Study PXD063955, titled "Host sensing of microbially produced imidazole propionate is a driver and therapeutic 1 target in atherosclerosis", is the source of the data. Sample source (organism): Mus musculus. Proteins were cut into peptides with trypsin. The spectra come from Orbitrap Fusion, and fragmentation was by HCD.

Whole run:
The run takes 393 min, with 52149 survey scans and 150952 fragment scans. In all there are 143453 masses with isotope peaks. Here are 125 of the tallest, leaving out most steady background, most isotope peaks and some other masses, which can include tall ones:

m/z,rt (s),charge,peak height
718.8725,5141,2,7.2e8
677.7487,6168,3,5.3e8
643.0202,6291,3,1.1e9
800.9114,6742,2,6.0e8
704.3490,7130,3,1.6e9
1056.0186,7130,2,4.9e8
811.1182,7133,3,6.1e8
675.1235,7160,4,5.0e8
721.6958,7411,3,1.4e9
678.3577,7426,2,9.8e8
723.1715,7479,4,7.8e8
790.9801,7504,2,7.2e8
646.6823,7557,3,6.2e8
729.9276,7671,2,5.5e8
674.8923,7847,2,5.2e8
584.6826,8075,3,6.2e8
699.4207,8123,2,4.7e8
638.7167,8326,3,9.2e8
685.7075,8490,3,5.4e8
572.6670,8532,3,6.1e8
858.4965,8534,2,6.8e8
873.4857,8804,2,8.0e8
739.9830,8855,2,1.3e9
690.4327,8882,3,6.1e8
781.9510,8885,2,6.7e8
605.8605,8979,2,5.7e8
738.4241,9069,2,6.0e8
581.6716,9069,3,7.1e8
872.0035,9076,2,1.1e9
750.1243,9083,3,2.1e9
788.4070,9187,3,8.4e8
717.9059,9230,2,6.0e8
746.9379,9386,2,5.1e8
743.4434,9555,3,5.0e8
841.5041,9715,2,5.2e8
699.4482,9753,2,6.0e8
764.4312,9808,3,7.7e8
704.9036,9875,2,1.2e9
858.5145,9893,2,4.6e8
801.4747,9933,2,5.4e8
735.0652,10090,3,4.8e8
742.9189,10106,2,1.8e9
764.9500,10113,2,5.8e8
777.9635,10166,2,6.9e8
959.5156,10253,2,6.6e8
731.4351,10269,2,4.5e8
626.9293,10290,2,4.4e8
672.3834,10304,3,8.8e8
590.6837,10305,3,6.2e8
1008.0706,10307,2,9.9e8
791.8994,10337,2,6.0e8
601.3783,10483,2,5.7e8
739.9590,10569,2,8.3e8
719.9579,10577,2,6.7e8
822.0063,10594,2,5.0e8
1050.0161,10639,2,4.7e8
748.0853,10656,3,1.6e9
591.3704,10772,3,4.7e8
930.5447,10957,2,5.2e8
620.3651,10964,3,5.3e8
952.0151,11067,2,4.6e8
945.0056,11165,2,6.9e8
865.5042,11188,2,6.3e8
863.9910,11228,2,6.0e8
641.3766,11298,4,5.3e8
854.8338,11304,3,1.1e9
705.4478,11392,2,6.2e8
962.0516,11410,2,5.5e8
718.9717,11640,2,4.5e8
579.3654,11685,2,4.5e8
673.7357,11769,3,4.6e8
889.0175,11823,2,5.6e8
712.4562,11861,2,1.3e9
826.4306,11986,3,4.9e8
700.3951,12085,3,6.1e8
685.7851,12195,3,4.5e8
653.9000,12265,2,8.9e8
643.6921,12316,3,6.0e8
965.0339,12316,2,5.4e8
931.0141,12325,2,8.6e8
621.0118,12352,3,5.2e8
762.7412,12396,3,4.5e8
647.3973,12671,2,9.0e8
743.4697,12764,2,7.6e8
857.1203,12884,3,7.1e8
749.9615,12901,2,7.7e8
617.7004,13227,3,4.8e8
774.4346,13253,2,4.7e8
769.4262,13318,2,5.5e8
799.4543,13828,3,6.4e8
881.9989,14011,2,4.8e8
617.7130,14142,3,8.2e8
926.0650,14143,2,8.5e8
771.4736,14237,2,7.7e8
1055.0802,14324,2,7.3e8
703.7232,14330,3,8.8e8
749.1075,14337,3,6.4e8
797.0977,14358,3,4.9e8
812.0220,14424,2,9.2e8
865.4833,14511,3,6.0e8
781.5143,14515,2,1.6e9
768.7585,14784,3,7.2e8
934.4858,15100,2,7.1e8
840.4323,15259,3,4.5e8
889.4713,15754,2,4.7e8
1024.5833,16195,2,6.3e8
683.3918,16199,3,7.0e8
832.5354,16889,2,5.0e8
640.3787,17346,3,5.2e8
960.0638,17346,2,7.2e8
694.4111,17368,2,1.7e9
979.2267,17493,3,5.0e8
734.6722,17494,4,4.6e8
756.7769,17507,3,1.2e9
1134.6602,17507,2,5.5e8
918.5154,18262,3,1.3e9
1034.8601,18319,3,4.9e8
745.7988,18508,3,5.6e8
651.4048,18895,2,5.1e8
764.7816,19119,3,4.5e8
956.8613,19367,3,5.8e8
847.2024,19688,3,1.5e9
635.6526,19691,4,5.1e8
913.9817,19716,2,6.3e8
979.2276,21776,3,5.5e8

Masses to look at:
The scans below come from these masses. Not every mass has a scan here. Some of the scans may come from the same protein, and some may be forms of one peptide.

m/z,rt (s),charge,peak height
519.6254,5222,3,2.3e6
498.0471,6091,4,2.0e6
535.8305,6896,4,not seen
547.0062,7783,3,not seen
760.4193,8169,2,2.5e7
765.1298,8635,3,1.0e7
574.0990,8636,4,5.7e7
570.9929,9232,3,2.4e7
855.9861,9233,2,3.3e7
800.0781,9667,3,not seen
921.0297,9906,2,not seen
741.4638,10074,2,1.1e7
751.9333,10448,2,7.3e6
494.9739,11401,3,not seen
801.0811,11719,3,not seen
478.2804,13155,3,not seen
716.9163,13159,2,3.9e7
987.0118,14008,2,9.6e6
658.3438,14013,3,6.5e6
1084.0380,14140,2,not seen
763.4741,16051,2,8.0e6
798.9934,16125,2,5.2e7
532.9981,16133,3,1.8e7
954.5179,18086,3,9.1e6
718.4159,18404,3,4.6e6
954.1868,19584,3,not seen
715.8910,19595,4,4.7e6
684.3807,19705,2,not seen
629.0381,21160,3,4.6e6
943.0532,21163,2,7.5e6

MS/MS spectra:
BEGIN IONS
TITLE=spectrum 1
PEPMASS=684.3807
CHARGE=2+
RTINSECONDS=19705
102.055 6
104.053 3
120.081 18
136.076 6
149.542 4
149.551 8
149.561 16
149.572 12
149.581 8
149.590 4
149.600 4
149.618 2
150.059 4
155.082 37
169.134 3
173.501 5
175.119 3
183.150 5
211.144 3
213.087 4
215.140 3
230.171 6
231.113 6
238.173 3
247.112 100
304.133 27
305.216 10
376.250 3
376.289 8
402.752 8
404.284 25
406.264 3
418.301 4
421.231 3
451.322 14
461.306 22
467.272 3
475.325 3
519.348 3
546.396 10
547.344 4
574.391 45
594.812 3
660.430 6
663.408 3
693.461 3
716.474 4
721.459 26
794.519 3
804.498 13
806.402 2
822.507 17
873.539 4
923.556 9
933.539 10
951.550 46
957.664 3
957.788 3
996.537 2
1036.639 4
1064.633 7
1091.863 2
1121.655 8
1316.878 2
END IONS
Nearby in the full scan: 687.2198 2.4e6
Fragment annotation: 150.059 [y1], 247.112 [y2], 304.133 [y3], 404.284 [b1], 461.306 [b2], 574.391 [b3], 721.459 [b4], 822.507 [b5], 951.550 [b6], 1064.633 [b7], 1121.655 [b8], 804.498 [b5-H2O], 933.539 [b6-H2O], 376.289 [a1], 546.396 [a3], 693.461 [a4], 923.556 [a6], 1036.639 [a7], 155.082 [internal GP], 102.055 [immonium E], 104.053 [immonium M], 120.081 [immonium F], 305.216 [tag ion]
Likeliest peptide: [+304.2071]-VGLFTEIGPM
How sure: high
From: DNA-directed RNA polymerase II subunit RPB7 (Polr2g, P62488)

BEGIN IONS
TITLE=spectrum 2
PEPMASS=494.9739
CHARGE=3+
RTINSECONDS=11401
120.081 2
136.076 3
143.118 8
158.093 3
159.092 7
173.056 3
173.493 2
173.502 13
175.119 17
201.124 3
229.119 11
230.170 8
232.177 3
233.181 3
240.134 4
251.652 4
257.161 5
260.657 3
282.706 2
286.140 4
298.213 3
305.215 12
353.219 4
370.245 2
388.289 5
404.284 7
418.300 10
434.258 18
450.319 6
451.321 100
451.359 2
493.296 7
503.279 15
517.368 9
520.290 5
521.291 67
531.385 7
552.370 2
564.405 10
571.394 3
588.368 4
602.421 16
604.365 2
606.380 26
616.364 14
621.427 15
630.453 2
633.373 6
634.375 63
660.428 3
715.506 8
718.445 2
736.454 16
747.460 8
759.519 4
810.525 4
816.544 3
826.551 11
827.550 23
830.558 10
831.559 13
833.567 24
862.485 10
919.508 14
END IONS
Fragment annotation: 451.321 [y1], 564.405 [y2], 282.706 [y2++], 621.427 [y3], 736.454 [y4], 434.258 [b1], 521.291 [b2], 634.375 [b3], 747.460 [b4], 862.485 [b5], 919.508 [b6], 718.445 [y4-H2O], 503.279 [b2-H2O], 616.364 [b3-H2O], 493.296 [a2], 606.380 [a3], 173.056 [internal DG], 201.124 [internal SL], 229.119 [internal ID], 286.140 [internal IDG], 305.215 [tag ion]
Likeliest peptide: [+304.2071]-ESLIDGIK[+304.2071]
How sure: low
Next best: [+304.2071]-ESILDGLK[+304.2071] - low
These differ only by I and L, which have the same mass.
From: Adenosylhomocysteinase (Ahcy, P50247) (or a close relative)

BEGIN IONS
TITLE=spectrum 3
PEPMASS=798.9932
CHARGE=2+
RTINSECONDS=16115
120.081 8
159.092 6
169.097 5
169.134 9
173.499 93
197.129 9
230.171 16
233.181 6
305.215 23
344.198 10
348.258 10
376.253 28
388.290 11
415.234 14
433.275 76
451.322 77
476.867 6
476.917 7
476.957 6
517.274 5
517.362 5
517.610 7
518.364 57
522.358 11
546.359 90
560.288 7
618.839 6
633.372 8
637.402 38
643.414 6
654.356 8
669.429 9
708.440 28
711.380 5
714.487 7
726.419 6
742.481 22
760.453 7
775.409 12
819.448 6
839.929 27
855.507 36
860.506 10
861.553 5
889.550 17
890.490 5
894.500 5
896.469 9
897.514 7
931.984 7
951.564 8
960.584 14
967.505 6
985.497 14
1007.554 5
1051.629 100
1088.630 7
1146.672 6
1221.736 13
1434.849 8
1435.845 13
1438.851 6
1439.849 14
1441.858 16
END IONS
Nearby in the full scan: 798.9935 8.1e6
Fragment annotation: 451.322 [y1], 637.402 [y2], 708.440 [y3], 855.507 [y4], 1051.629 [y6], 1221.736 [y8], 376.253 [b1], 433.275 [b2], 546.359 [b3], 643.414 [b4], 742.481 [b5], 889.550 [b6], 960.584 [b7], 1146.672 [b8], 348.258 [a1], 518.364 [a3], 714.487 [a5], 861.553 [a6], 169.134 [internal PV-CO], 197.129 [internal PV], 344.198 [internal PVF], 415.234 [internal PVFA], 120.081 [immonium F], 159.092 [immonium W], 305.215 [tag ion]
Likeliest peptide: [+304.2071]-AGIPVFAWK[+304.2071]
How sure: high
From: Adenosylhomocysteinase (Ahcy, P50247)

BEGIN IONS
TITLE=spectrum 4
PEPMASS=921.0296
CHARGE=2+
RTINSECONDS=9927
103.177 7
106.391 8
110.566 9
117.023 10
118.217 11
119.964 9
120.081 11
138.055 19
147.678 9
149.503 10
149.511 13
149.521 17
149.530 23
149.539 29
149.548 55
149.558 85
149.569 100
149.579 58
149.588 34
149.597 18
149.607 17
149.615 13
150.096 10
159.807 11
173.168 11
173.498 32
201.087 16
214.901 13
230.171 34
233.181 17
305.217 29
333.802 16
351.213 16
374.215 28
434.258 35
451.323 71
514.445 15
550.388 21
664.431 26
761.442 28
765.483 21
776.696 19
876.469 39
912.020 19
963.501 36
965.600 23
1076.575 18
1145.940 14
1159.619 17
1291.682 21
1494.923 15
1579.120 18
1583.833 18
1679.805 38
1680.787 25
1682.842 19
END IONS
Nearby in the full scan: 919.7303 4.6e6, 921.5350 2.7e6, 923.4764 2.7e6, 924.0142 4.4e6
Fragment annotation: 451.323 [y1], 550.388 [y2], 664.431 [y3], 765.483 [y4], 965.600 [y6], 434.258 [b1], 761.442 [b4], 876.469 [b5], 963.501 [b6], 1076.575 [b7], 1291.682 [b9], 1159.619 [b8-H2O], 912.020 [precursor-H2O++], 305.217 [tag ion]
Likeliest peptide: [+304.2071]-ELVDDSITNVK[+304.2071]
How sure: high
From: Protein-L-isoaspartate(D-aspartate) O-methyltransferase (Pcmt1, P23506)

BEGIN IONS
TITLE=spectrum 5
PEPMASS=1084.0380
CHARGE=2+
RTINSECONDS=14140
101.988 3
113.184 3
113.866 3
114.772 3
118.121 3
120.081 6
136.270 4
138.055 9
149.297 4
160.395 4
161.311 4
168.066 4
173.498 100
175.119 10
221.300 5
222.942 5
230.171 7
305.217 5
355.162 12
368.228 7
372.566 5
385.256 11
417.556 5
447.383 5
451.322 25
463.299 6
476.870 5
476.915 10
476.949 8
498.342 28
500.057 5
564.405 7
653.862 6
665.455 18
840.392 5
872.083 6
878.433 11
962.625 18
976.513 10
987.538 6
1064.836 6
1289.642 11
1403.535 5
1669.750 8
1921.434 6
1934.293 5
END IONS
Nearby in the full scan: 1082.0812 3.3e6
Fragment annotation: 175.119 [y1], 385.256 [y3], 498.342 [y4], 976.513 [y8], 1289.642 [y11], 878.433 [b5], 1669.750 [b12], 368.228 [y3-NH3], 463.299 [a1], 120.081 [immonium F], 305.217 [tag ion]
Likeliest peptide: [+304.2071]-WSGNEPTDEFSDLPLR
How sure: fairly high
From: DISP complex protein LRCH3 (Lrch3, Q8BVU0)

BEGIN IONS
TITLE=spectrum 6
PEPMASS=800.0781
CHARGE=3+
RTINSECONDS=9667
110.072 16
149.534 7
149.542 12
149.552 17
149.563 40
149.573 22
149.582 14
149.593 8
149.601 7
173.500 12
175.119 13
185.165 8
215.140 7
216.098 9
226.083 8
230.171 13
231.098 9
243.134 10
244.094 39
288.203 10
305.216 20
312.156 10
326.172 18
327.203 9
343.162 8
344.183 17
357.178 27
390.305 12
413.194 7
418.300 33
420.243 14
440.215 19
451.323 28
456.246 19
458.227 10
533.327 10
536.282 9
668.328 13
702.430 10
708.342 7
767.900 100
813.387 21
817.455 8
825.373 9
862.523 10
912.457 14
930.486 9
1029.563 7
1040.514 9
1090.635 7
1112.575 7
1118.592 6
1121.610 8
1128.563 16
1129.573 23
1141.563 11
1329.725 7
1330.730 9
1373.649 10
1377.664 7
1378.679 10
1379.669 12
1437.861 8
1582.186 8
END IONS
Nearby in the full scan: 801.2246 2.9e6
Fragment annotation: 175.119 [y1], 813.387 [y7], 912.457 [y8], 1040.514 [y9], 1141.563 [y10], 418.300 [b1], 930.486 [b7], 1029.563 [b8], 390.305 [a1], 110.072 [immonium H], 305.216 [tag ion]
Likeliest peptide: [+304.2071]-IPEDGGGVDLTQVGHDELSR
How sure: fairly high
From: Zinc finger and BTB domain containing 10 (Zbtb10, E9Q8X5)

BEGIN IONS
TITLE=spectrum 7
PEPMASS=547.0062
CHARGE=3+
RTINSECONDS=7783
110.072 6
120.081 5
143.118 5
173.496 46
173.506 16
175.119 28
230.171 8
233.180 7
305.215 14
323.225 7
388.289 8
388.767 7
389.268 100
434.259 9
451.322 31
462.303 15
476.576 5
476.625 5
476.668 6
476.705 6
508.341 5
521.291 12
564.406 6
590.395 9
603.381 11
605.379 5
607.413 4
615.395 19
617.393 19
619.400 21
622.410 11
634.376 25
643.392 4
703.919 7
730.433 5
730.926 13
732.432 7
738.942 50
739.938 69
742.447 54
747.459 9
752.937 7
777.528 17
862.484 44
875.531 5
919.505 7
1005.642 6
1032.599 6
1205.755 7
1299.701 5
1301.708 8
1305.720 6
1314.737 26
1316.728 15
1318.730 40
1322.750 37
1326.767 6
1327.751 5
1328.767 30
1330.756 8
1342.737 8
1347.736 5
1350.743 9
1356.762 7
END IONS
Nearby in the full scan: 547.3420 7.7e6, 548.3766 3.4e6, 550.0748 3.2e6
Fragment annotation: 175.119 [y1], 777.528 [y4], 389.268 [y4++], 1005.642 [y6], 1205.755 [y8], 603.381 [y8++], 434.259 [b1], 521.291 [b2], 634.376 [b3], 747.459 [b4], 862.484 [b5], 919.505 [b6], 1032.599 [b7], 590.395 [y2-NH3], 875.531 [y5-NH3], 305.215 [tag ion]
Likeliest peptide: [+304.2071]-ESLIDGIK[+304.2071]R
How sure: low
Next best: [+304.2071]-ESILDGLK[+304.2071]R - low
These differ only by I and L, which have the same mass.
From: Adenosylhomocysteinase (Ahcy, P50247) (or a close relative)

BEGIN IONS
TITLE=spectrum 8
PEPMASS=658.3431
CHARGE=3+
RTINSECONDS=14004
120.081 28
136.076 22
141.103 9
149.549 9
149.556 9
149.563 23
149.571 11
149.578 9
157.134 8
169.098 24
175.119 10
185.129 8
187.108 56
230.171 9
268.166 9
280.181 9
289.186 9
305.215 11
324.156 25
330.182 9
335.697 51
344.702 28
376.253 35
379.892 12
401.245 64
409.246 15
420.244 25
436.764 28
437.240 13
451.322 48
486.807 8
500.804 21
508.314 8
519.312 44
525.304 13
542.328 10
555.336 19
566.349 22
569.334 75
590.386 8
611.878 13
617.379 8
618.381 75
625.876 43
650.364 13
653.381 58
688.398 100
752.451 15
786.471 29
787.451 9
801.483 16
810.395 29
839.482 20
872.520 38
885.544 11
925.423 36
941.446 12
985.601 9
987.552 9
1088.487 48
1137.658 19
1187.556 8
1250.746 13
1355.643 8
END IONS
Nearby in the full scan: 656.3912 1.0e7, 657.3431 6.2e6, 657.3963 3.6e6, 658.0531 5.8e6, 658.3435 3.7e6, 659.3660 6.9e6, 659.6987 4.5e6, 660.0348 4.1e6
Fragment annotation: 175.119 [y1], 650.364 [y5], 810.395 [y6], 925.423 [y7], 1088.487 [y8], 1187.556 [y9], 1355.643 [y11], 420.244 [b1], 519.312 [b2], 618.381 [b3], 786.471 [b5], 885.544 [b6], 590.386 [a3], 268.166 [internal VPA], 120.081 [immonium F], 136.076 [immonium Y], 305.215 [tag ion]
Likeliest peptide: [+304.2071]-DVVPAVYDC[+57.0215]TLNFR
How sure: high
From: 1-acyl-sn-glycerol-3-phosphate acyltransferase delta (Agpat4, Q8K4X7)
Another precursor seems to contribute: [+304.2071]-APSQLALFSVSDK[+304.2071] (3+, m/z 657.72): 451.322 [y1], 566.349 [y2], 653.381 [y3], 688.398 [b4], 752.451 [y4], 801.483 [b5], 839.482 [y5], 872.520 [b6], 985.601 [b7]

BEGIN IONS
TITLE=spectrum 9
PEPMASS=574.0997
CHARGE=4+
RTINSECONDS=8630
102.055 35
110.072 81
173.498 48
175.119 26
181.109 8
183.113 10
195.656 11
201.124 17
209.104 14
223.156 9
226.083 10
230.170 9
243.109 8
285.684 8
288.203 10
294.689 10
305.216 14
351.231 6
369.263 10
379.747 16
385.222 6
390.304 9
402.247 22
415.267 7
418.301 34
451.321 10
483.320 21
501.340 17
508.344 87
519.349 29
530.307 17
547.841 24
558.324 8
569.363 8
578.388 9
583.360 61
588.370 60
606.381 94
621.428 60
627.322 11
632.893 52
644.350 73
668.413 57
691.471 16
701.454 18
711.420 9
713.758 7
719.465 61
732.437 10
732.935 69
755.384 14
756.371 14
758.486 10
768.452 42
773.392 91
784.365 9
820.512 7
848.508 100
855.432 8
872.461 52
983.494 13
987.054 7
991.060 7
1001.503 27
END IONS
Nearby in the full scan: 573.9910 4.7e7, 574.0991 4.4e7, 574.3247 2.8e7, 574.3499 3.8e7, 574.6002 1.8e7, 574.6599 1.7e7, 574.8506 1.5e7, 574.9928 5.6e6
Fragment annotation: 451.321 [y1], 508.344 [y2], 621.428 [y3], 758.486 [y4], 379.747 [y4++], 415.267 [y5++], 369.263 [b1++], 483.320 [b3++], 547.841 [b4++], 583.360 [b5++], 632.893 [b6++], 668.413 [b7++], 732.935 [b8++], 768.452 [b9++], 558.324 [b10+++], 102.055 [immonium E], 110.072 [immonium H], 305.216 [tag ion]
Likeliest peptide: [+304.2071]-K[+304.2071]LDEAVAEAHLGK[+304.2071]
How sure: high
From: Adenosylhomocysteinase (Ahcy, P50247)
Another precursor seems to contribute: [+304.2071]-ITSLEVENQNLR (3+, m/z 573.99): 175.119 [y1], 288.203 [y2], 402.247 [y3], 519.349 [b2], 530.307 [y4], 606.381 [b3], 644.350 [y5], 719.465 [b4], 773.392 [y6], 848.508 [b5], 872.461 [y7], 1001.503 [y8]

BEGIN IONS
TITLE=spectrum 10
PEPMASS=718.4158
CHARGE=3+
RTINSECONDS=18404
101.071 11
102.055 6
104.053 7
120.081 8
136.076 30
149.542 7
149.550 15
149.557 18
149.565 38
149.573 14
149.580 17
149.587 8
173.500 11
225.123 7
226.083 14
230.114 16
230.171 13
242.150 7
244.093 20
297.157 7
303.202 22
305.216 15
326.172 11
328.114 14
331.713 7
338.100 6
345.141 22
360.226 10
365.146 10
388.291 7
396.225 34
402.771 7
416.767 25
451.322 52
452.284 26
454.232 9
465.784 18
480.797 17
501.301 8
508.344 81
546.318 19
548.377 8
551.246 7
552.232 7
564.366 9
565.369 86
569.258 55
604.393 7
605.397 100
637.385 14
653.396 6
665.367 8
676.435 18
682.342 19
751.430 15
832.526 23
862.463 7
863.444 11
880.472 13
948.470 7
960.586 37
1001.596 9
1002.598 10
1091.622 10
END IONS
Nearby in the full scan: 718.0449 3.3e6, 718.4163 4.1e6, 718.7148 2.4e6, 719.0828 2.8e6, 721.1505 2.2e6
Fragment annotation: 451.322 [y1], 508.344 [y2], 605.397 [y3], 303.202 [y3++], 676.435 [y4], 452.284 [b1], 565.369 [b2], 832.526 [b5], 960.586 [b6], 1091.622 [b7], 297.157 [internal AAPG], 345.141 [internal SDAA], 396.225 [internal PGLQ], 101.071 [immonium Q], 104.053 [immonium M], 120.081 [immonium F], 305.216 [tag ion]
Likeliest peptide: [+304.2071]-FIPGLQMLSDAAPGK[+304.2071]
How sure: high
From: Dimethyladenosine transferase 1, mitochondrial (Tfb1m, Q8JZM0)

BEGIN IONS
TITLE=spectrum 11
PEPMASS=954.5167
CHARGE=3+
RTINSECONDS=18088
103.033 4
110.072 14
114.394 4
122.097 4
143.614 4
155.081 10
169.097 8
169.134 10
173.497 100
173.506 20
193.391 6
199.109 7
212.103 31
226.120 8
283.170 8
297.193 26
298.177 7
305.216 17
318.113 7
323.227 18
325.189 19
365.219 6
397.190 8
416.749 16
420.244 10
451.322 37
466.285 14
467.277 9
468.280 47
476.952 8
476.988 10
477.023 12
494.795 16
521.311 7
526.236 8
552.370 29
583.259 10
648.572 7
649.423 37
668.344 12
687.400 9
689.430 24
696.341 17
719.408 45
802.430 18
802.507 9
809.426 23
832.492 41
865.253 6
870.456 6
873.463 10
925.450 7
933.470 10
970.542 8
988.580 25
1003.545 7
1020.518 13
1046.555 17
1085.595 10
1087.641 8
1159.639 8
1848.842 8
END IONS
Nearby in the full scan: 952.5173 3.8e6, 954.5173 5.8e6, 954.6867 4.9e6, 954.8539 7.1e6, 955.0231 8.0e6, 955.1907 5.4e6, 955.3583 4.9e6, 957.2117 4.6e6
Fragment annotation: 451.322 [y1], 552.370 [y2], 689.430 [y3], 802.507 [y4], 420.244 [b1], 687.400 [b4], 802.430 [b5], 933.470 [b6], 1046.555 [b7], 1159.639 [b8], 110.072 [immonium H], 305.216 [tag ion]
Likeliest peptide: [+304.2071]-DGPLN[+0.9840]MILDDGGDLTNLIHTK[+304.2071]
How sure: high
From: Adenosylhomocysteinase (Ahcy, P50247)

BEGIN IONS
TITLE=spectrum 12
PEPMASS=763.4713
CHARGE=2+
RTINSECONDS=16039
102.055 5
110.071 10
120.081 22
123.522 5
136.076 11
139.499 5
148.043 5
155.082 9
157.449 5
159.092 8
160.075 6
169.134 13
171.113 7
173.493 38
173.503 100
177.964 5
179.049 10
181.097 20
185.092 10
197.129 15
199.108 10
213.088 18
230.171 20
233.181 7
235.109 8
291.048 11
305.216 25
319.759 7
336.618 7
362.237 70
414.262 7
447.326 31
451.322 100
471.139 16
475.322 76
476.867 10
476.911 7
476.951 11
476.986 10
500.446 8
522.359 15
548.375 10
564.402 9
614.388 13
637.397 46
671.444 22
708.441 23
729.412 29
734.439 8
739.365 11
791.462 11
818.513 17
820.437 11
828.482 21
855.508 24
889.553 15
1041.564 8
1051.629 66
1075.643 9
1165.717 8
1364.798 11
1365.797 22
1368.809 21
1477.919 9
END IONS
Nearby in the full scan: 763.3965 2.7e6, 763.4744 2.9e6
Compared with scan 3, the neutral mass is about 71.04 Da lighter. Shared peaks include that scan's y1, y2, y3, y4 and y6. Moved by the same mass: that scan's b2 to 362.237 (b1 here), b3 to 475.322 (b2 here), b5 to 671.444 (b4 here), b6 to 818.513 (b5 here), b7 to 889.553 (b6 here).
Fragment annotation: 451.322 [y1], 637.397 [y2], 708.441 [y3], 855.508 [y4], 1051.629 [y6], 362.237 [b1], 475.322 [b2], 671.444 [b4], 818.513 [b5], 889.553 [b6], 447.326 [a2], 169.134 [internal PV-CO], 197.129 [internal PV], 120.081 [immonium F], 159.092 [immonium W], 305.216 [tag ion]
Likeliest peptide: [+304.2071]-GIPVFAWK[+304.2071]
How sure: high
From: Adenosylhomocysteinase (Ahcy, P50247)

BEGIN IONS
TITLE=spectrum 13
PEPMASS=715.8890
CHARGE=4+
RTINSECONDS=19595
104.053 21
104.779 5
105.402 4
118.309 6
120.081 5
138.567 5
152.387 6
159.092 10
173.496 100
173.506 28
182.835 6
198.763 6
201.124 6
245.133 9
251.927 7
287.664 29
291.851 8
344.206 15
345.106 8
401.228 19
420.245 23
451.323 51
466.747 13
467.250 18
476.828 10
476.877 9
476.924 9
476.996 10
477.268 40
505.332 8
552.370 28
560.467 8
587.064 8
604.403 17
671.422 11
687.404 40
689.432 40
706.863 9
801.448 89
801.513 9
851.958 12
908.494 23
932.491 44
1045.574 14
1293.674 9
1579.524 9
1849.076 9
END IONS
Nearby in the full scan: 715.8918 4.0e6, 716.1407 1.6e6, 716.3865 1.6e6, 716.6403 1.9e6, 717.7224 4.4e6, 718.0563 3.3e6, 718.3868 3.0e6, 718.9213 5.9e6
Relative to scan 11, this peptide measures about 1.00 Da lighter. The peaks in common include scan 11's b1, b4, y1, y2 and y3. Moved by the same mass: that scan's b7 to 1045.574.
Fragment annotation: 451.323 [y1], 552.370 [y2], 689.432 [y3], 851.958 [y13++], 908.494 [y14++], 420.245 [b1], 477.268 [b2], 687.404 [b4], 801.448 [b5], 932.491 [b6], 1045.574 [b7], 671.422 [y3-H2O], 245.133 [internal MI], 345.106 [internal DDGG], 104.053 [immonium M]
Likeliest peptide: [+304.2071]-DGPLNMILDDGGDLTNLIHTK[+304.2071]
How sure: high
From: Adenosylhomocysteinase (Ahcy, P50247)

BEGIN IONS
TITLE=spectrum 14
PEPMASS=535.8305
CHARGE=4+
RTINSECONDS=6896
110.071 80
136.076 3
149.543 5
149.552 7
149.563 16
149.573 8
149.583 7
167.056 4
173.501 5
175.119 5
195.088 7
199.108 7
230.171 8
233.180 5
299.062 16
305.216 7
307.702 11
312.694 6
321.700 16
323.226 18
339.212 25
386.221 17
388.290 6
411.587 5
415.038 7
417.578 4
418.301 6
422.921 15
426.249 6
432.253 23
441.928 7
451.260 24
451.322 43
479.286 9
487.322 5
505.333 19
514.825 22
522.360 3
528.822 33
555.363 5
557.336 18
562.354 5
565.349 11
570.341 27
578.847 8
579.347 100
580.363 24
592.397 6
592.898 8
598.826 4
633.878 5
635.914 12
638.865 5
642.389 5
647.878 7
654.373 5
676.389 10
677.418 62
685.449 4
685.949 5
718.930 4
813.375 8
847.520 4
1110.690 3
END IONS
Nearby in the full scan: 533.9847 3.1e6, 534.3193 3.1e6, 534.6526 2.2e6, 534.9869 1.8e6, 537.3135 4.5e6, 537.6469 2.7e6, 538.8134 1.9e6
Fragment annotation: 175.119 [y1], 555.363 [y5], 592.397 [y8++], 635.914 [y9++], 685.449 [y10++], 418.301 [b1], 505.333 [b2], 642.389 [b3], 321.700 [b3++], 386.221 [b4++], 487.322 [b2-H2O], 312.694 [b3-H2O++], 110.071 [immonium H], 305.216 [tag ion], 592.898 [y8++ isotope], 685.949 [y10++ isotope]
Likeliest peptide: [+304.2071]-ISHEVSPVK[+304.2071]PIAVR
How sure: fairly high
From: DISP complex protein LRCH3 (Lrch3, Q8BVU0)

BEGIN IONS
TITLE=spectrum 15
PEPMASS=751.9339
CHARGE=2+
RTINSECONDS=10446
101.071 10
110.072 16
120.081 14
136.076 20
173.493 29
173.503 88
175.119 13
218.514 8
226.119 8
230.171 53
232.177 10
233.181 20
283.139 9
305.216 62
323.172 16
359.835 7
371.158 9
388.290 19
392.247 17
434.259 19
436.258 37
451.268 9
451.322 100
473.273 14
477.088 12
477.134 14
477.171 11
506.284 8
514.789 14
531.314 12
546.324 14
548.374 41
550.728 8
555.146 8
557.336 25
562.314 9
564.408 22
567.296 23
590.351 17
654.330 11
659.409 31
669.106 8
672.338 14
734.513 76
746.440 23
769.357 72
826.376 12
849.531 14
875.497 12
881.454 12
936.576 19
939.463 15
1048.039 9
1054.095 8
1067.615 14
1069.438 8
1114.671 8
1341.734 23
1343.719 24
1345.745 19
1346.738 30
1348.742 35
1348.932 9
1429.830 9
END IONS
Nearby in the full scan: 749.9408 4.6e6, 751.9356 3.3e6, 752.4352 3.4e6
Fragment annotation: 451.322 [y1], 564.408 [y2], 734.513 [y4], 936.576 [y6], 1067.615 [y7], 436.258 [b1], 567.296 [b2], 654.330 [b3], 769.357 [b4], 826.376 [b5], 939.463 [b6], 305.216 [tag ion]
Likeliest peptide: [+304.2071]-MMSN[+0.9840]GILK[+304.2071]
How sure: high
From: Adenosylhomocysteinase (Ahcy, P50247)

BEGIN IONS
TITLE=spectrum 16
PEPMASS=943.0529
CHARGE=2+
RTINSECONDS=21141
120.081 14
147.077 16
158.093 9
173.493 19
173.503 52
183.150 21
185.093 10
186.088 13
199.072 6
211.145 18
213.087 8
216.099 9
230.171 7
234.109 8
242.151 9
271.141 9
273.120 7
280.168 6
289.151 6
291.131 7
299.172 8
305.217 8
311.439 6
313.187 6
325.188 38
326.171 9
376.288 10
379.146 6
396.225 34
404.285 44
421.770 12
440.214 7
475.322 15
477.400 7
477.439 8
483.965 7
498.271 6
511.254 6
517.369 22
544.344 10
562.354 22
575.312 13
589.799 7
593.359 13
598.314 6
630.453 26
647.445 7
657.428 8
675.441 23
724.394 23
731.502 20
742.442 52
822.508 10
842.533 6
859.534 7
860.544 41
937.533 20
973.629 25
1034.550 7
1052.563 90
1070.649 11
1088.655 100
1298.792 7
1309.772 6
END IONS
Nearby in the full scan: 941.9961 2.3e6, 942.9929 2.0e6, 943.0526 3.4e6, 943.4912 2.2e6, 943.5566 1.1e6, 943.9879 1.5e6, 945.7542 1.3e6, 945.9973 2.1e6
Fragment annotation: 289.151 [y3], 404.285 [b1], 517.369 [b2], 630.453 [b3], 731.502 [b4], 860.544 [b5], 973.629 [b6], 1088.655 [b7], 1298.792 [b9], 271.141 [y3-H2O], 842.533 [b5-H2O], 1070.649 [b7-H2O], 376.288 [a1], 299.172 [internal INA], 313.187 [internal ALQ], 325.188 [internal PIN], 326.171 [internal IDP], 396.225 [internal PINA], 440.214 [internal DPIN], 305.217 [tag ion]
Likeliest peptide: [+304.2071]-VIITEIDPINALQAA
How sure: high
From: Adenosylhomocysteinase (Ahcy, P50247)

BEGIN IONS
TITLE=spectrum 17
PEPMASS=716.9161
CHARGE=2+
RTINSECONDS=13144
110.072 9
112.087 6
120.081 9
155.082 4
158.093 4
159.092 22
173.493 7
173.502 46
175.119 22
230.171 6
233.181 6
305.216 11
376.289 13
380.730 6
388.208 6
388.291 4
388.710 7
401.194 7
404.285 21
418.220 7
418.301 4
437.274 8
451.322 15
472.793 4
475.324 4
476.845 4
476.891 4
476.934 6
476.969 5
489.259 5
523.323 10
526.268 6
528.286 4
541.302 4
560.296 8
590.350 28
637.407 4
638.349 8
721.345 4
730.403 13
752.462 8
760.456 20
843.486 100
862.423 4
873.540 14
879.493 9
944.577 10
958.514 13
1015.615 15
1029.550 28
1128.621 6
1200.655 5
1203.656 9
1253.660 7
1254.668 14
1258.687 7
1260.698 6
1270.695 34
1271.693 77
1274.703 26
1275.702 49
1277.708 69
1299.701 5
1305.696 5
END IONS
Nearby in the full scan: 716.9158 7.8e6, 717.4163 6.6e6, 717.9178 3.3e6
Fragment annotation: 175.119 [y1], 418.220 [y3], 489.259 [y4], 560.296 [y5], 730.403 [y7], 843.486 [y8], 958.514 [y9], 1029.550 [y10], 404.285 [b1], 475.324 [b2], 590.350 [b3], 760.456 [b5], 873.540 [b6], 944.577 [b7], 1015.615 [b8], 158.093 [y1-NH3], 401.194 [y3-NH3], 376.289 [a1], 112.087 [immonium R-NH3], 159.092 [immonium W], 305.216 [tag ion]
Likeliest peptide: [+304.2071]-VADIGLAAWGR
How sure: high
From: Adenosylhomocysteinase (Ahcy, P50247)

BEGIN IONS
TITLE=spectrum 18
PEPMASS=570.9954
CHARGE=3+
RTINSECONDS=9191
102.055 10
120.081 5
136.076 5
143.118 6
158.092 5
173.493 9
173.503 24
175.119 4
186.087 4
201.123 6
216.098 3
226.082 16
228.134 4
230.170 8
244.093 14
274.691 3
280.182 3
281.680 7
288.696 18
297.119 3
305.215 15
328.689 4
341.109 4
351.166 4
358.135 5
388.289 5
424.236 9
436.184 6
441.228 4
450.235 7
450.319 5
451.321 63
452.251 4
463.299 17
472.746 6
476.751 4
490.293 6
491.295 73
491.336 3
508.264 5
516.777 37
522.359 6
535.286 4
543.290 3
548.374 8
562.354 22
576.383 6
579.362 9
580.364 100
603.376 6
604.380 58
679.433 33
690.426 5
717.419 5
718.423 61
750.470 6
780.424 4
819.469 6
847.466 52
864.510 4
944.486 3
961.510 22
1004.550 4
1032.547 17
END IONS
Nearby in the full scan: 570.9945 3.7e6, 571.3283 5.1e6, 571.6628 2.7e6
Fragment annotation: 451.321 [y1], 580.364 [y2], 679.433 [y3], 750.470 [y4], 864.510 [y5], 491.295 [b1], 604.380 [b2], 718.423 [b3], 847.466 [b4], 961.510 [b5], 1032.547 [b6], 562.354 [y2-H2O], 281.680 [y2-H2O++], 944.486 [b5-NH3], 463.299 [a1], 576.383 [a2], 690.426 [a3], 819.469 [a4], 1004.550 [a6], 158.092 [internal NA-CO], 186.087 [internal NA], 216.098 [internal NE-CO], 226.082 [internal NE-H2O], 228.134 [internal LN], 244.093 [internal NE], 358.135 [internal NEN], 102.055 [immonium E], 305.215 [tag ion]
Likeliest peptide: [+304.2071]-WLNENAVEK[+304.2071]
How sure: high
From: Adenosylhomocysteinase (Ahcy, P50247)

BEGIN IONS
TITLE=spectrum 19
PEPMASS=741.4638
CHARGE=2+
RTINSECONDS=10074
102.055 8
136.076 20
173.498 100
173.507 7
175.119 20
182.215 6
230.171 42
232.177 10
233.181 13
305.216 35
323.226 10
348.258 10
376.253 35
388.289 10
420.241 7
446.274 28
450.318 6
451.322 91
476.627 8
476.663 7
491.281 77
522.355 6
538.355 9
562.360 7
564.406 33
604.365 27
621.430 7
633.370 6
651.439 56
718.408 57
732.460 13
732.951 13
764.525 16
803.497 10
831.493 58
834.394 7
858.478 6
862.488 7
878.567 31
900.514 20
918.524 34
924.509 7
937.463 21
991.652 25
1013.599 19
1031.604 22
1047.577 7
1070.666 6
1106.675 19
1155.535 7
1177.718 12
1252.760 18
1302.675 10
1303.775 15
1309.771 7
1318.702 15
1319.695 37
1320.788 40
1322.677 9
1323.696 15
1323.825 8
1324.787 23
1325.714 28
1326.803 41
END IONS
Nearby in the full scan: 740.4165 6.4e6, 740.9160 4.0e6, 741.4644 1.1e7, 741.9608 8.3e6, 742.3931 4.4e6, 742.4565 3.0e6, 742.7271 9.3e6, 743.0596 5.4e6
Fragment annotation: 451.322 [y1], 564.406 [y2], 651.439 [y3], 764.525 [y4], 878.567 [y5], 991.652 [y6], 420.241 [b1], 491.281 [b2], 604.365 [b3], 718.408 [b4], 831.493 [b5], 918.524 [b6], 1031.604 [b7], 900.514 [b6-H2O], 1013.599 [b7-H2O], 803.497 [a5], 732.460 [precursor-H2O++], 732.951 [precursor-NH3++], 305.216 [tag ion]
Likeliest peptide: [+304.2071]-DALNISIK[+304.2071]
How sure: high
From: Zinc finger and BTB domain containing 10 (Zbtb10, E9Q8X5)

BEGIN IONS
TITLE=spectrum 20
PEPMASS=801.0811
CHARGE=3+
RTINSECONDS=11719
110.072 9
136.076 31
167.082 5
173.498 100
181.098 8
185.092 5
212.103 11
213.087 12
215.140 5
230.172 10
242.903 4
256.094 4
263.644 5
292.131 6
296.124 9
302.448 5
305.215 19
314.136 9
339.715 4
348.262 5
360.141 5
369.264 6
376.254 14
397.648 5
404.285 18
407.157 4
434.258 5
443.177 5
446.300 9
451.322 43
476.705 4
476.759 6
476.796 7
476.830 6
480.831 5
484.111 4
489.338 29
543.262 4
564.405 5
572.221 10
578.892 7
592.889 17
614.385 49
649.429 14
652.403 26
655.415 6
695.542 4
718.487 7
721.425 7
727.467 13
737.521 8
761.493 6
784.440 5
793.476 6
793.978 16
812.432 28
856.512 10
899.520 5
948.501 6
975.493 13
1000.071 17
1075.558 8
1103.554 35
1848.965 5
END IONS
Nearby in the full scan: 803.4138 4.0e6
Fragment annotation: 451.322 [y1], 614.385 [y2], 727.467 [y3], 856.512 [y4], 376.254 [b1], 489.338 [b2], 652.403 [b3], 812.432 [b4], 975.493 [b5], 1103.554 [b6], 348.262 [a1], 784.440 [a4], 1075.558 [a6], 296.124 [internal PDT-H2O], 314.136 [internal PDT], 360.141 [internal TEE], 443.177 [internal PDTE], 572.221 [internal PDTEE], 136.076 [immonium Y], 305.215 [tag ion]
Likeliest peptide: [+304.2071]-ALYC[+57.0215]YQPDTEEIYK[+304.2071]
How sure: high
From: Calmodulin-regulated spectrin-associated protein 1 (Camsap1, A2AHC3)

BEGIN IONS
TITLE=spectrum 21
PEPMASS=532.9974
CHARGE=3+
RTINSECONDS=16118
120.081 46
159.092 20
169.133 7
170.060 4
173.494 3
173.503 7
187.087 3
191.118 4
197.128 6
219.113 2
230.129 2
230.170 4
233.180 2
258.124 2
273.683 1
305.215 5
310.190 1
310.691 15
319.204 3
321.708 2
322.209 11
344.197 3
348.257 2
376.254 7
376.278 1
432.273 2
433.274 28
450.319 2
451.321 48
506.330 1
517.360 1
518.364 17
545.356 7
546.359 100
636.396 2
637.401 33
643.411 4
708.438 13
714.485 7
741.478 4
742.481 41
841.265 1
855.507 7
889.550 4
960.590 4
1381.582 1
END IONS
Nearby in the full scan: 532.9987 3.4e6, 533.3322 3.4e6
Same neutral mass as scan 3, in a different charge state and at about the same time. Recurring here: that scan's b4, b5, b6, b7, y1, y2, y3 and y4.
Fragment annotation: 451.321 [y1], 637.401 [y2], 319.204 [y2++], 708.438 [y3], 855.507 [y4], 376.254 [b1], 433.274 [b2], 546.359 [b3], 643.411 [b4], 742.481 [b5], 889.550 [b6], 960.590 [b7], 310.691 [y2-NH3++], 348.257 [a1], 518.364 [a3], 714.485 [a5], 169.133 [internal PV-CO], 191.118 [internal FA-CO], 197.128 [internal PV], 219.113 [internal FA], 230.129 [internal AW-CO], 258.124 [internal AW], 344.197 [internal PVF], 120.081 [immonium F], 159.092 [immonium W], 305.215 [tag ion]
Likeliest peptide: [+304.2071]-AGIPVFAWK[+304.2071]
How sure: high
From: Adenosylhomocysteinase (Ahcy, P50247)

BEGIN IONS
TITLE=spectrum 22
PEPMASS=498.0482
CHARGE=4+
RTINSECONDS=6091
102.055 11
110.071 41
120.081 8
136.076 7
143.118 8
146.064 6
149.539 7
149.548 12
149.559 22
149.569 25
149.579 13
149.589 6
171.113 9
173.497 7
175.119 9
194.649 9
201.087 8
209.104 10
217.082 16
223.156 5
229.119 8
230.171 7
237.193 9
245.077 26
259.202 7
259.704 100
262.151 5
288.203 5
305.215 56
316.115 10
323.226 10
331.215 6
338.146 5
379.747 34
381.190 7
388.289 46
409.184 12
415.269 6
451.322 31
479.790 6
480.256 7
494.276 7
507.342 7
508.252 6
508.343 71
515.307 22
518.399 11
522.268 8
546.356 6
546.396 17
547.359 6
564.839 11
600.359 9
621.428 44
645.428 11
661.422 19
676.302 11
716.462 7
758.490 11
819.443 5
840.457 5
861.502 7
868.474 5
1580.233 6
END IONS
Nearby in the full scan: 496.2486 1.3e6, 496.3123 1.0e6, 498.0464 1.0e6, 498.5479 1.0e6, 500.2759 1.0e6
Against scan 9, the neutral mass is about 304.21 Da lighter. Shared peaks include scan 9's y1, y2, y3, y4, y4++ and y5++. Shifted by that mass, divided by the ion's charge: scan 9's b3++ to 331.215.
Fragment annotation: 451.322 [y1], 508.343 [y2], 621.428 [y3], 758.490 [y4], 379.747 [y4++], 415.269 [y5++], 479.790 [y6++], 515.307 [y7++], 564.839 [y8++], 600.359 [y9++], 546.396 [b2], 661.422 [b3], 331.215 [b3++], 861.502 [b5], 518.399 [a2], 316.115 [internal DEA], 338.146 [internal EAH], 409.184 [internal AEAH], 102.055 [immonium E], 110.071 [immonium H], 305.215 [tag ion]
Likeliest peptide: K[+304.2071]LDEAVAEAHLGK[+304.2071]
How sure: high
From: Adenosylhomocysteinase (Ahcy, P50247)

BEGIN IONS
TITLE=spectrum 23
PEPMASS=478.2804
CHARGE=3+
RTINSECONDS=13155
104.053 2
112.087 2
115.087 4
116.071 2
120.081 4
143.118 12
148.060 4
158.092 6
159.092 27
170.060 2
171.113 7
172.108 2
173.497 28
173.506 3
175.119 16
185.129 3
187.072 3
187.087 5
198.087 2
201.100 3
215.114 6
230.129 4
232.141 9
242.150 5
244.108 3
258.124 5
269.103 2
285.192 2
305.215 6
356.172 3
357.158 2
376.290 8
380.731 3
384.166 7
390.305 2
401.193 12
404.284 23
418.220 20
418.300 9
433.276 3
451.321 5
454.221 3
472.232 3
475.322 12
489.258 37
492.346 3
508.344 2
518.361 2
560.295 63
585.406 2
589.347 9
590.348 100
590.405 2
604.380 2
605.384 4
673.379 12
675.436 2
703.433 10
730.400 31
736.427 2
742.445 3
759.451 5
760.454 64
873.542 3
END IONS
The same neutral mass as scan 17, at another charge and at about the same time. Recurring here: that scan's b3, b5, b6, y1, y3, y4, y5 and y7.
Fragment annotation: 175.119 [y1], 232.141 [y2], 418.220 [y3], 489.258 [y4], 560.295 [y5], 673.379 [y6], 730.400 [y7], 404.284 [b1], 475.322 [b2], 590.348 [b3], 703.433 [b4], 760.454 [b5], 873.542 [b6], 158.092 [y1-NH3], 215.114 [y2-NH3], 401.193 [y3-NH3], 201.100 [y3-NH3++], 472.232 [y4-NH3], 742.445 [b5-H2O], 376.290 [a1], 675.436 [a4], 143.118 [internal IG-CO], 171.113 [internal IG], 185.129 [internal LA], 187.072 [internal AD], 230.129 [internal AW-CO], 242.150 [internal GLA], 244.108 [internal WG], 258.124 [internal AW], 112.087 [immonium R-NH3], 159.092 [immonium W], 305.215 [tag ion]
Likeliest peptide: [+304.2071]-VADIGLAAWGR
How sure: high
From: Adenosylhomocysteinase (Ahcy, P50247)

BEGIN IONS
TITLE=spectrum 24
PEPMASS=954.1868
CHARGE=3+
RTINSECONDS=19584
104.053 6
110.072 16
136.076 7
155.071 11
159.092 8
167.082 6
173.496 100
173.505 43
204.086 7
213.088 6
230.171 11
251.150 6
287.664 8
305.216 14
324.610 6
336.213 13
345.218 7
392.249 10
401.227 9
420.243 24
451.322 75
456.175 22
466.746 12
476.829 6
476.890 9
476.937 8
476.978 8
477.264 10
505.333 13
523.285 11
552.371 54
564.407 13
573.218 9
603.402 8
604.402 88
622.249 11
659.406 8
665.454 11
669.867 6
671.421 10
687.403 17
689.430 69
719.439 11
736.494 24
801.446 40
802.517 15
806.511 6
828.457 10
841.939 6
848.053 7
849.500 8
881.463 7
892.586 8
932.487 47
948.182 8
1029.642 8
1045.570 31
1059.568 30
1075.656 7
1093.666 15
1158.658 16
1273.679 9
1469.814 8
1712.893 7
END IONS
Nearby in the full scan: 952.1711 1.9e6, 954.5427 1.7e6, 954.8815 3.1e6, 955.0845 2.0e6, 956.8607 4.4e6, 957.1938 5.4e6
Same neutral mass as scan 13, at another charge and at about the same time. Shared peaks include that scan's b2, b4, b5, b6, b7, y1, y2 and y3.
Fragment annotation: 451.322 [y1], 552.371 [y2], 689.430 [y3], 345.218 [y3++], 802.517 [y4], 1029.642 [y6], 420.243 [b1], 477.264 [b2], 687.403 [b4], 801.446 [b5], 932.487 [b6], 1045.570 [b7], 1158.658 [b8], 1273.679 [b9], 671.421 [y3-H2O], 336.213 [y3-H2O++], 392.249 [a1], 659.406 [a4], 948.182 [precursor-H2O+++], 251.150 [internal IH], 104.053 [immonium M], 110.072 [immonium H], 305.216 [tag ion]
Likeliest peptide: [+304.2071]-DGPLNMILDDGGDLTNLIHTK[+304.2071]
How sure: high
From: Adenosylhomocysteinase (Ahcy, P50247)

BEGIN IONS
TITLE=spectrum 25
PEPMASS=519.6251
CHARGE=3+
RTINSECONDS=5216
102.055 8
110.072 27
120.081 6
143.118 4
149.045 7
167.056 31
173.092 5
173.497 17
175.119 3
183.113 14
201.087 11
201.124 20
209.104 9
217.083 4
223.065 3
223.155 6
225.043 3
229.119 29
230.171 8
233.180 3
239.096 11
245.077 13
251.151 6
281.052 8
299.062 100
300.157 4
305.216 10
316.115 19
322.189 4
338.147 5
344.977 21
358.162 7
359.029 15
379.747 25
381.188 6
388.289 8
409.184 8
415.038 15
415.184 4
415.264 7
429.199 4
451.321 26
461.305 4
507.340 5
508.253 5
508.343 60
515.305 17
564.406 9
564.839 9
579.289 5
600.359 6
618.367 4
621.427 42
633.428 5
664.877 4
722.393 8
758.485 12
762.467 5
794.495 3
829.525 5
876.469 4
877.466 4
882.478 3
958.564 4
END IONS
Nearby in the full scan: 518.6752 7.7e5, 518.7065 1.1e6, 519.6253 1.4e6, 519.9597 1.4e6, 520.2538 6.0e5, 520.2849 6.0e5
Compared with scan 22, this peptide measures about 432.31 Da lighter. Recurring here: that scan's y2, y3, y4, y4++, y5++, y7++, y8++ and y9++. Moved by the same mass: scan 22's b3 to 229.119 (b2 here), b5 to 429.199 (b4 here).
Fragment annotation: 451.321 [y1], 508.343 [y2], 621.427 [y3], 758.485 [y4], 379.747 [y4++], 829.525 [y5], 415.264 [y5++], 958.564 [y6], 515.305 [y7++], 564.839 [y8++], 600.359 [y9++], 664.877 [y10++], 722.393 [y11++], 229.119 [b2], 358.162 [b3], 429.199 [b4], 201.124 [a2], 173.092 [internal EA-CO], 201.087 [internal EA], 209.104 [internal AH], 217.083 [internal DE-CO], 223.155 [internal HL-CO], 245.077 [internal DE], 251.151 [internal HL], 300.157 [internal EAV], 316.115 [internal DEA], 322.189 [internal AHL], 338.147 [internal EAH], 409.184 [internal AEAH], 415.184 [internal DEAV], 102.055 [immonium E], 110.072 [immonium H], 305.216 [tag ion]
Likeliest peptide: LDEAVAEAHLGK[+304.2071]
How sure: high
From: Adenosylhomocysteinase (Ahcy, P50247)

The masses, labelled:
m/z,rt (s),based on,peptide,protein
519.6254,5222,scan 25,LDEAVAEAHLGK[+304.2071],Ahcy
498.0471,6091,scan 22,K[+304.2071]LDEAVAEAHLGK[+304.2071],Ahcy
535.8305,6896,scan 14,[+304.2071]-ISHEVSPVK[+304.2071]PIAVR,Lrch3
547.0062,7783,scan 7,[+304.2071]-ESLIDGIK[+304.2071]R (I or L uncertain),Ahcy (or a close relative)
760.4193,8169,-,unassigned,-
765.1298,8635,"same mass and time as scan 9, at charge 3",[+304.2071]-K[+304.2071]LDEAVAEAHLGK[+304.2071],Ahcy
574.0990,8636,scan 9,[+304.2071]-K[+304.2071]LDEAVAEAHLGK[+304.2071],Ahcy
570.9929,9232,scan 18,[+304.2071]-WLNENAVEK[+304.2071],Ahcy
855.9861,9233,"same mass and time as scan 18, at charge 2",[+304.2071]-WLNENAVEK[+304.2071],Ahcy
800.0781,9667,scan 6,[+304.2071]-IPEDGGGVDLTQVGHDELSR,Zbtb10
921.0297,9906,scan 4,[+304.2071]-ELVDDSITNVK[+304.2071],Pcmt1
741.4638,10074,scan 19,[+304.2071]-DALNISIK[+304.2071],Zbtb10
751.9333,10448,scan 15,[+304.2071]-MMSN[+0.9840]GILK[+304.2071],Ahcy
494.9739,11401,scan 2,[+304.2071]-ESLIDGIK[+304.2071] (I or L uncertain),Ahcy (or a close relative)
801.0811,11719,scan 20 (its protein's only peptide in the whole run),[+304.2071]-ALYC[+57.0215]YQPDTEEIYK[+304.2071],Camsap1 (rests on one peptide)
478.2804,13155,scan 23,[+304.2071]-VADIGLAAWGR,Ahcy
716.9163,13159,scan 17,[+304.2071]-VADIGLAAWGR,Ahcy
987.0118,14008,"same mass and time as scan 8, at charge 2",[+304.2071]-DVVPAVYDC[+57.0215]TLNFR,Agpat4
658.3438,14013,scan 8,[+304.2071]-DVVPAVYDC[+57.0215]TLNFR,Agpat4
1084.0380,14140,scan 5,[+304.2071]-WSGNEPTDEFSDLPLR,Lrch3
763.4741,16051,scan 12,[+304.2071]-GIPVFAWK[+304.2071],Ahcy
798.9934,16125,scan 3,[+304.2071]-AGIPVFAWK[+304.2071],Ahcy
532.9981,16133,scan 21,[+304.2071]-AGIPVFAWK[+304.2071],Ahcy
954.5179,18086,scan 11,[+304.2071]-DGPLN[+0.9840]MILDDGGDLTNLIHTK[+304.2071],Ahcy
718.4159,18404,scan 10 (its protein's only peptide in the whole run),[+304.2071]-FIPGLQMLSDAAPGK[+304.2071],Tfb1m (rests on one peptide)
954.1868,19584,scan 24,[+304.2071]-DGPLNMILDDGGDLTNLIHTK[+304.2071],Ahcy
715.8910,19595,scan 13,[+304.2071]-DGPLNMILDDGGDLTNLIHTK[+304.2071],Ahcy
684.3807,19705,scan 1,[+304.2071]-VGLFTEIGPM,Polr2g
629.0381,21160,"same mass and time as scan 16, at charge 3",[+304.2071]-VIITEIDPINALQAA,Ahcy
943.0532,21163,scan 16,[+304.2071]-VIITEIDPINALQAA,Ahcy

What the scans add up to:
- Scans 2, 3, 7, 9, 11, 12, 13, 15, 16, 17, 18, 21, 22, 23, 24 and 25: 11 peptides of Adenosylhomocysteinase (Ahcy, P50247). These scans cover residues 9-19, 95-103, 122-142, 167-174, 197-205, 239-253, 310-318 and 389-401 of its 432 residues. 2 of the peptides could also come from a close relative.
- Scans 5 and 14: 2 peptides of DISP complex protein LRCH3 (Lrch3, Q8BVU0). These scans cover residues 323-338 and 414-427 of its 778 residues.
- Scans 6 and 19: 2 peptides of Zinc finger and BTB domain containing 10 (Zbtb10, E9Q8X5). These scans cover residues 271-290 and 454-461 of its 861 residues.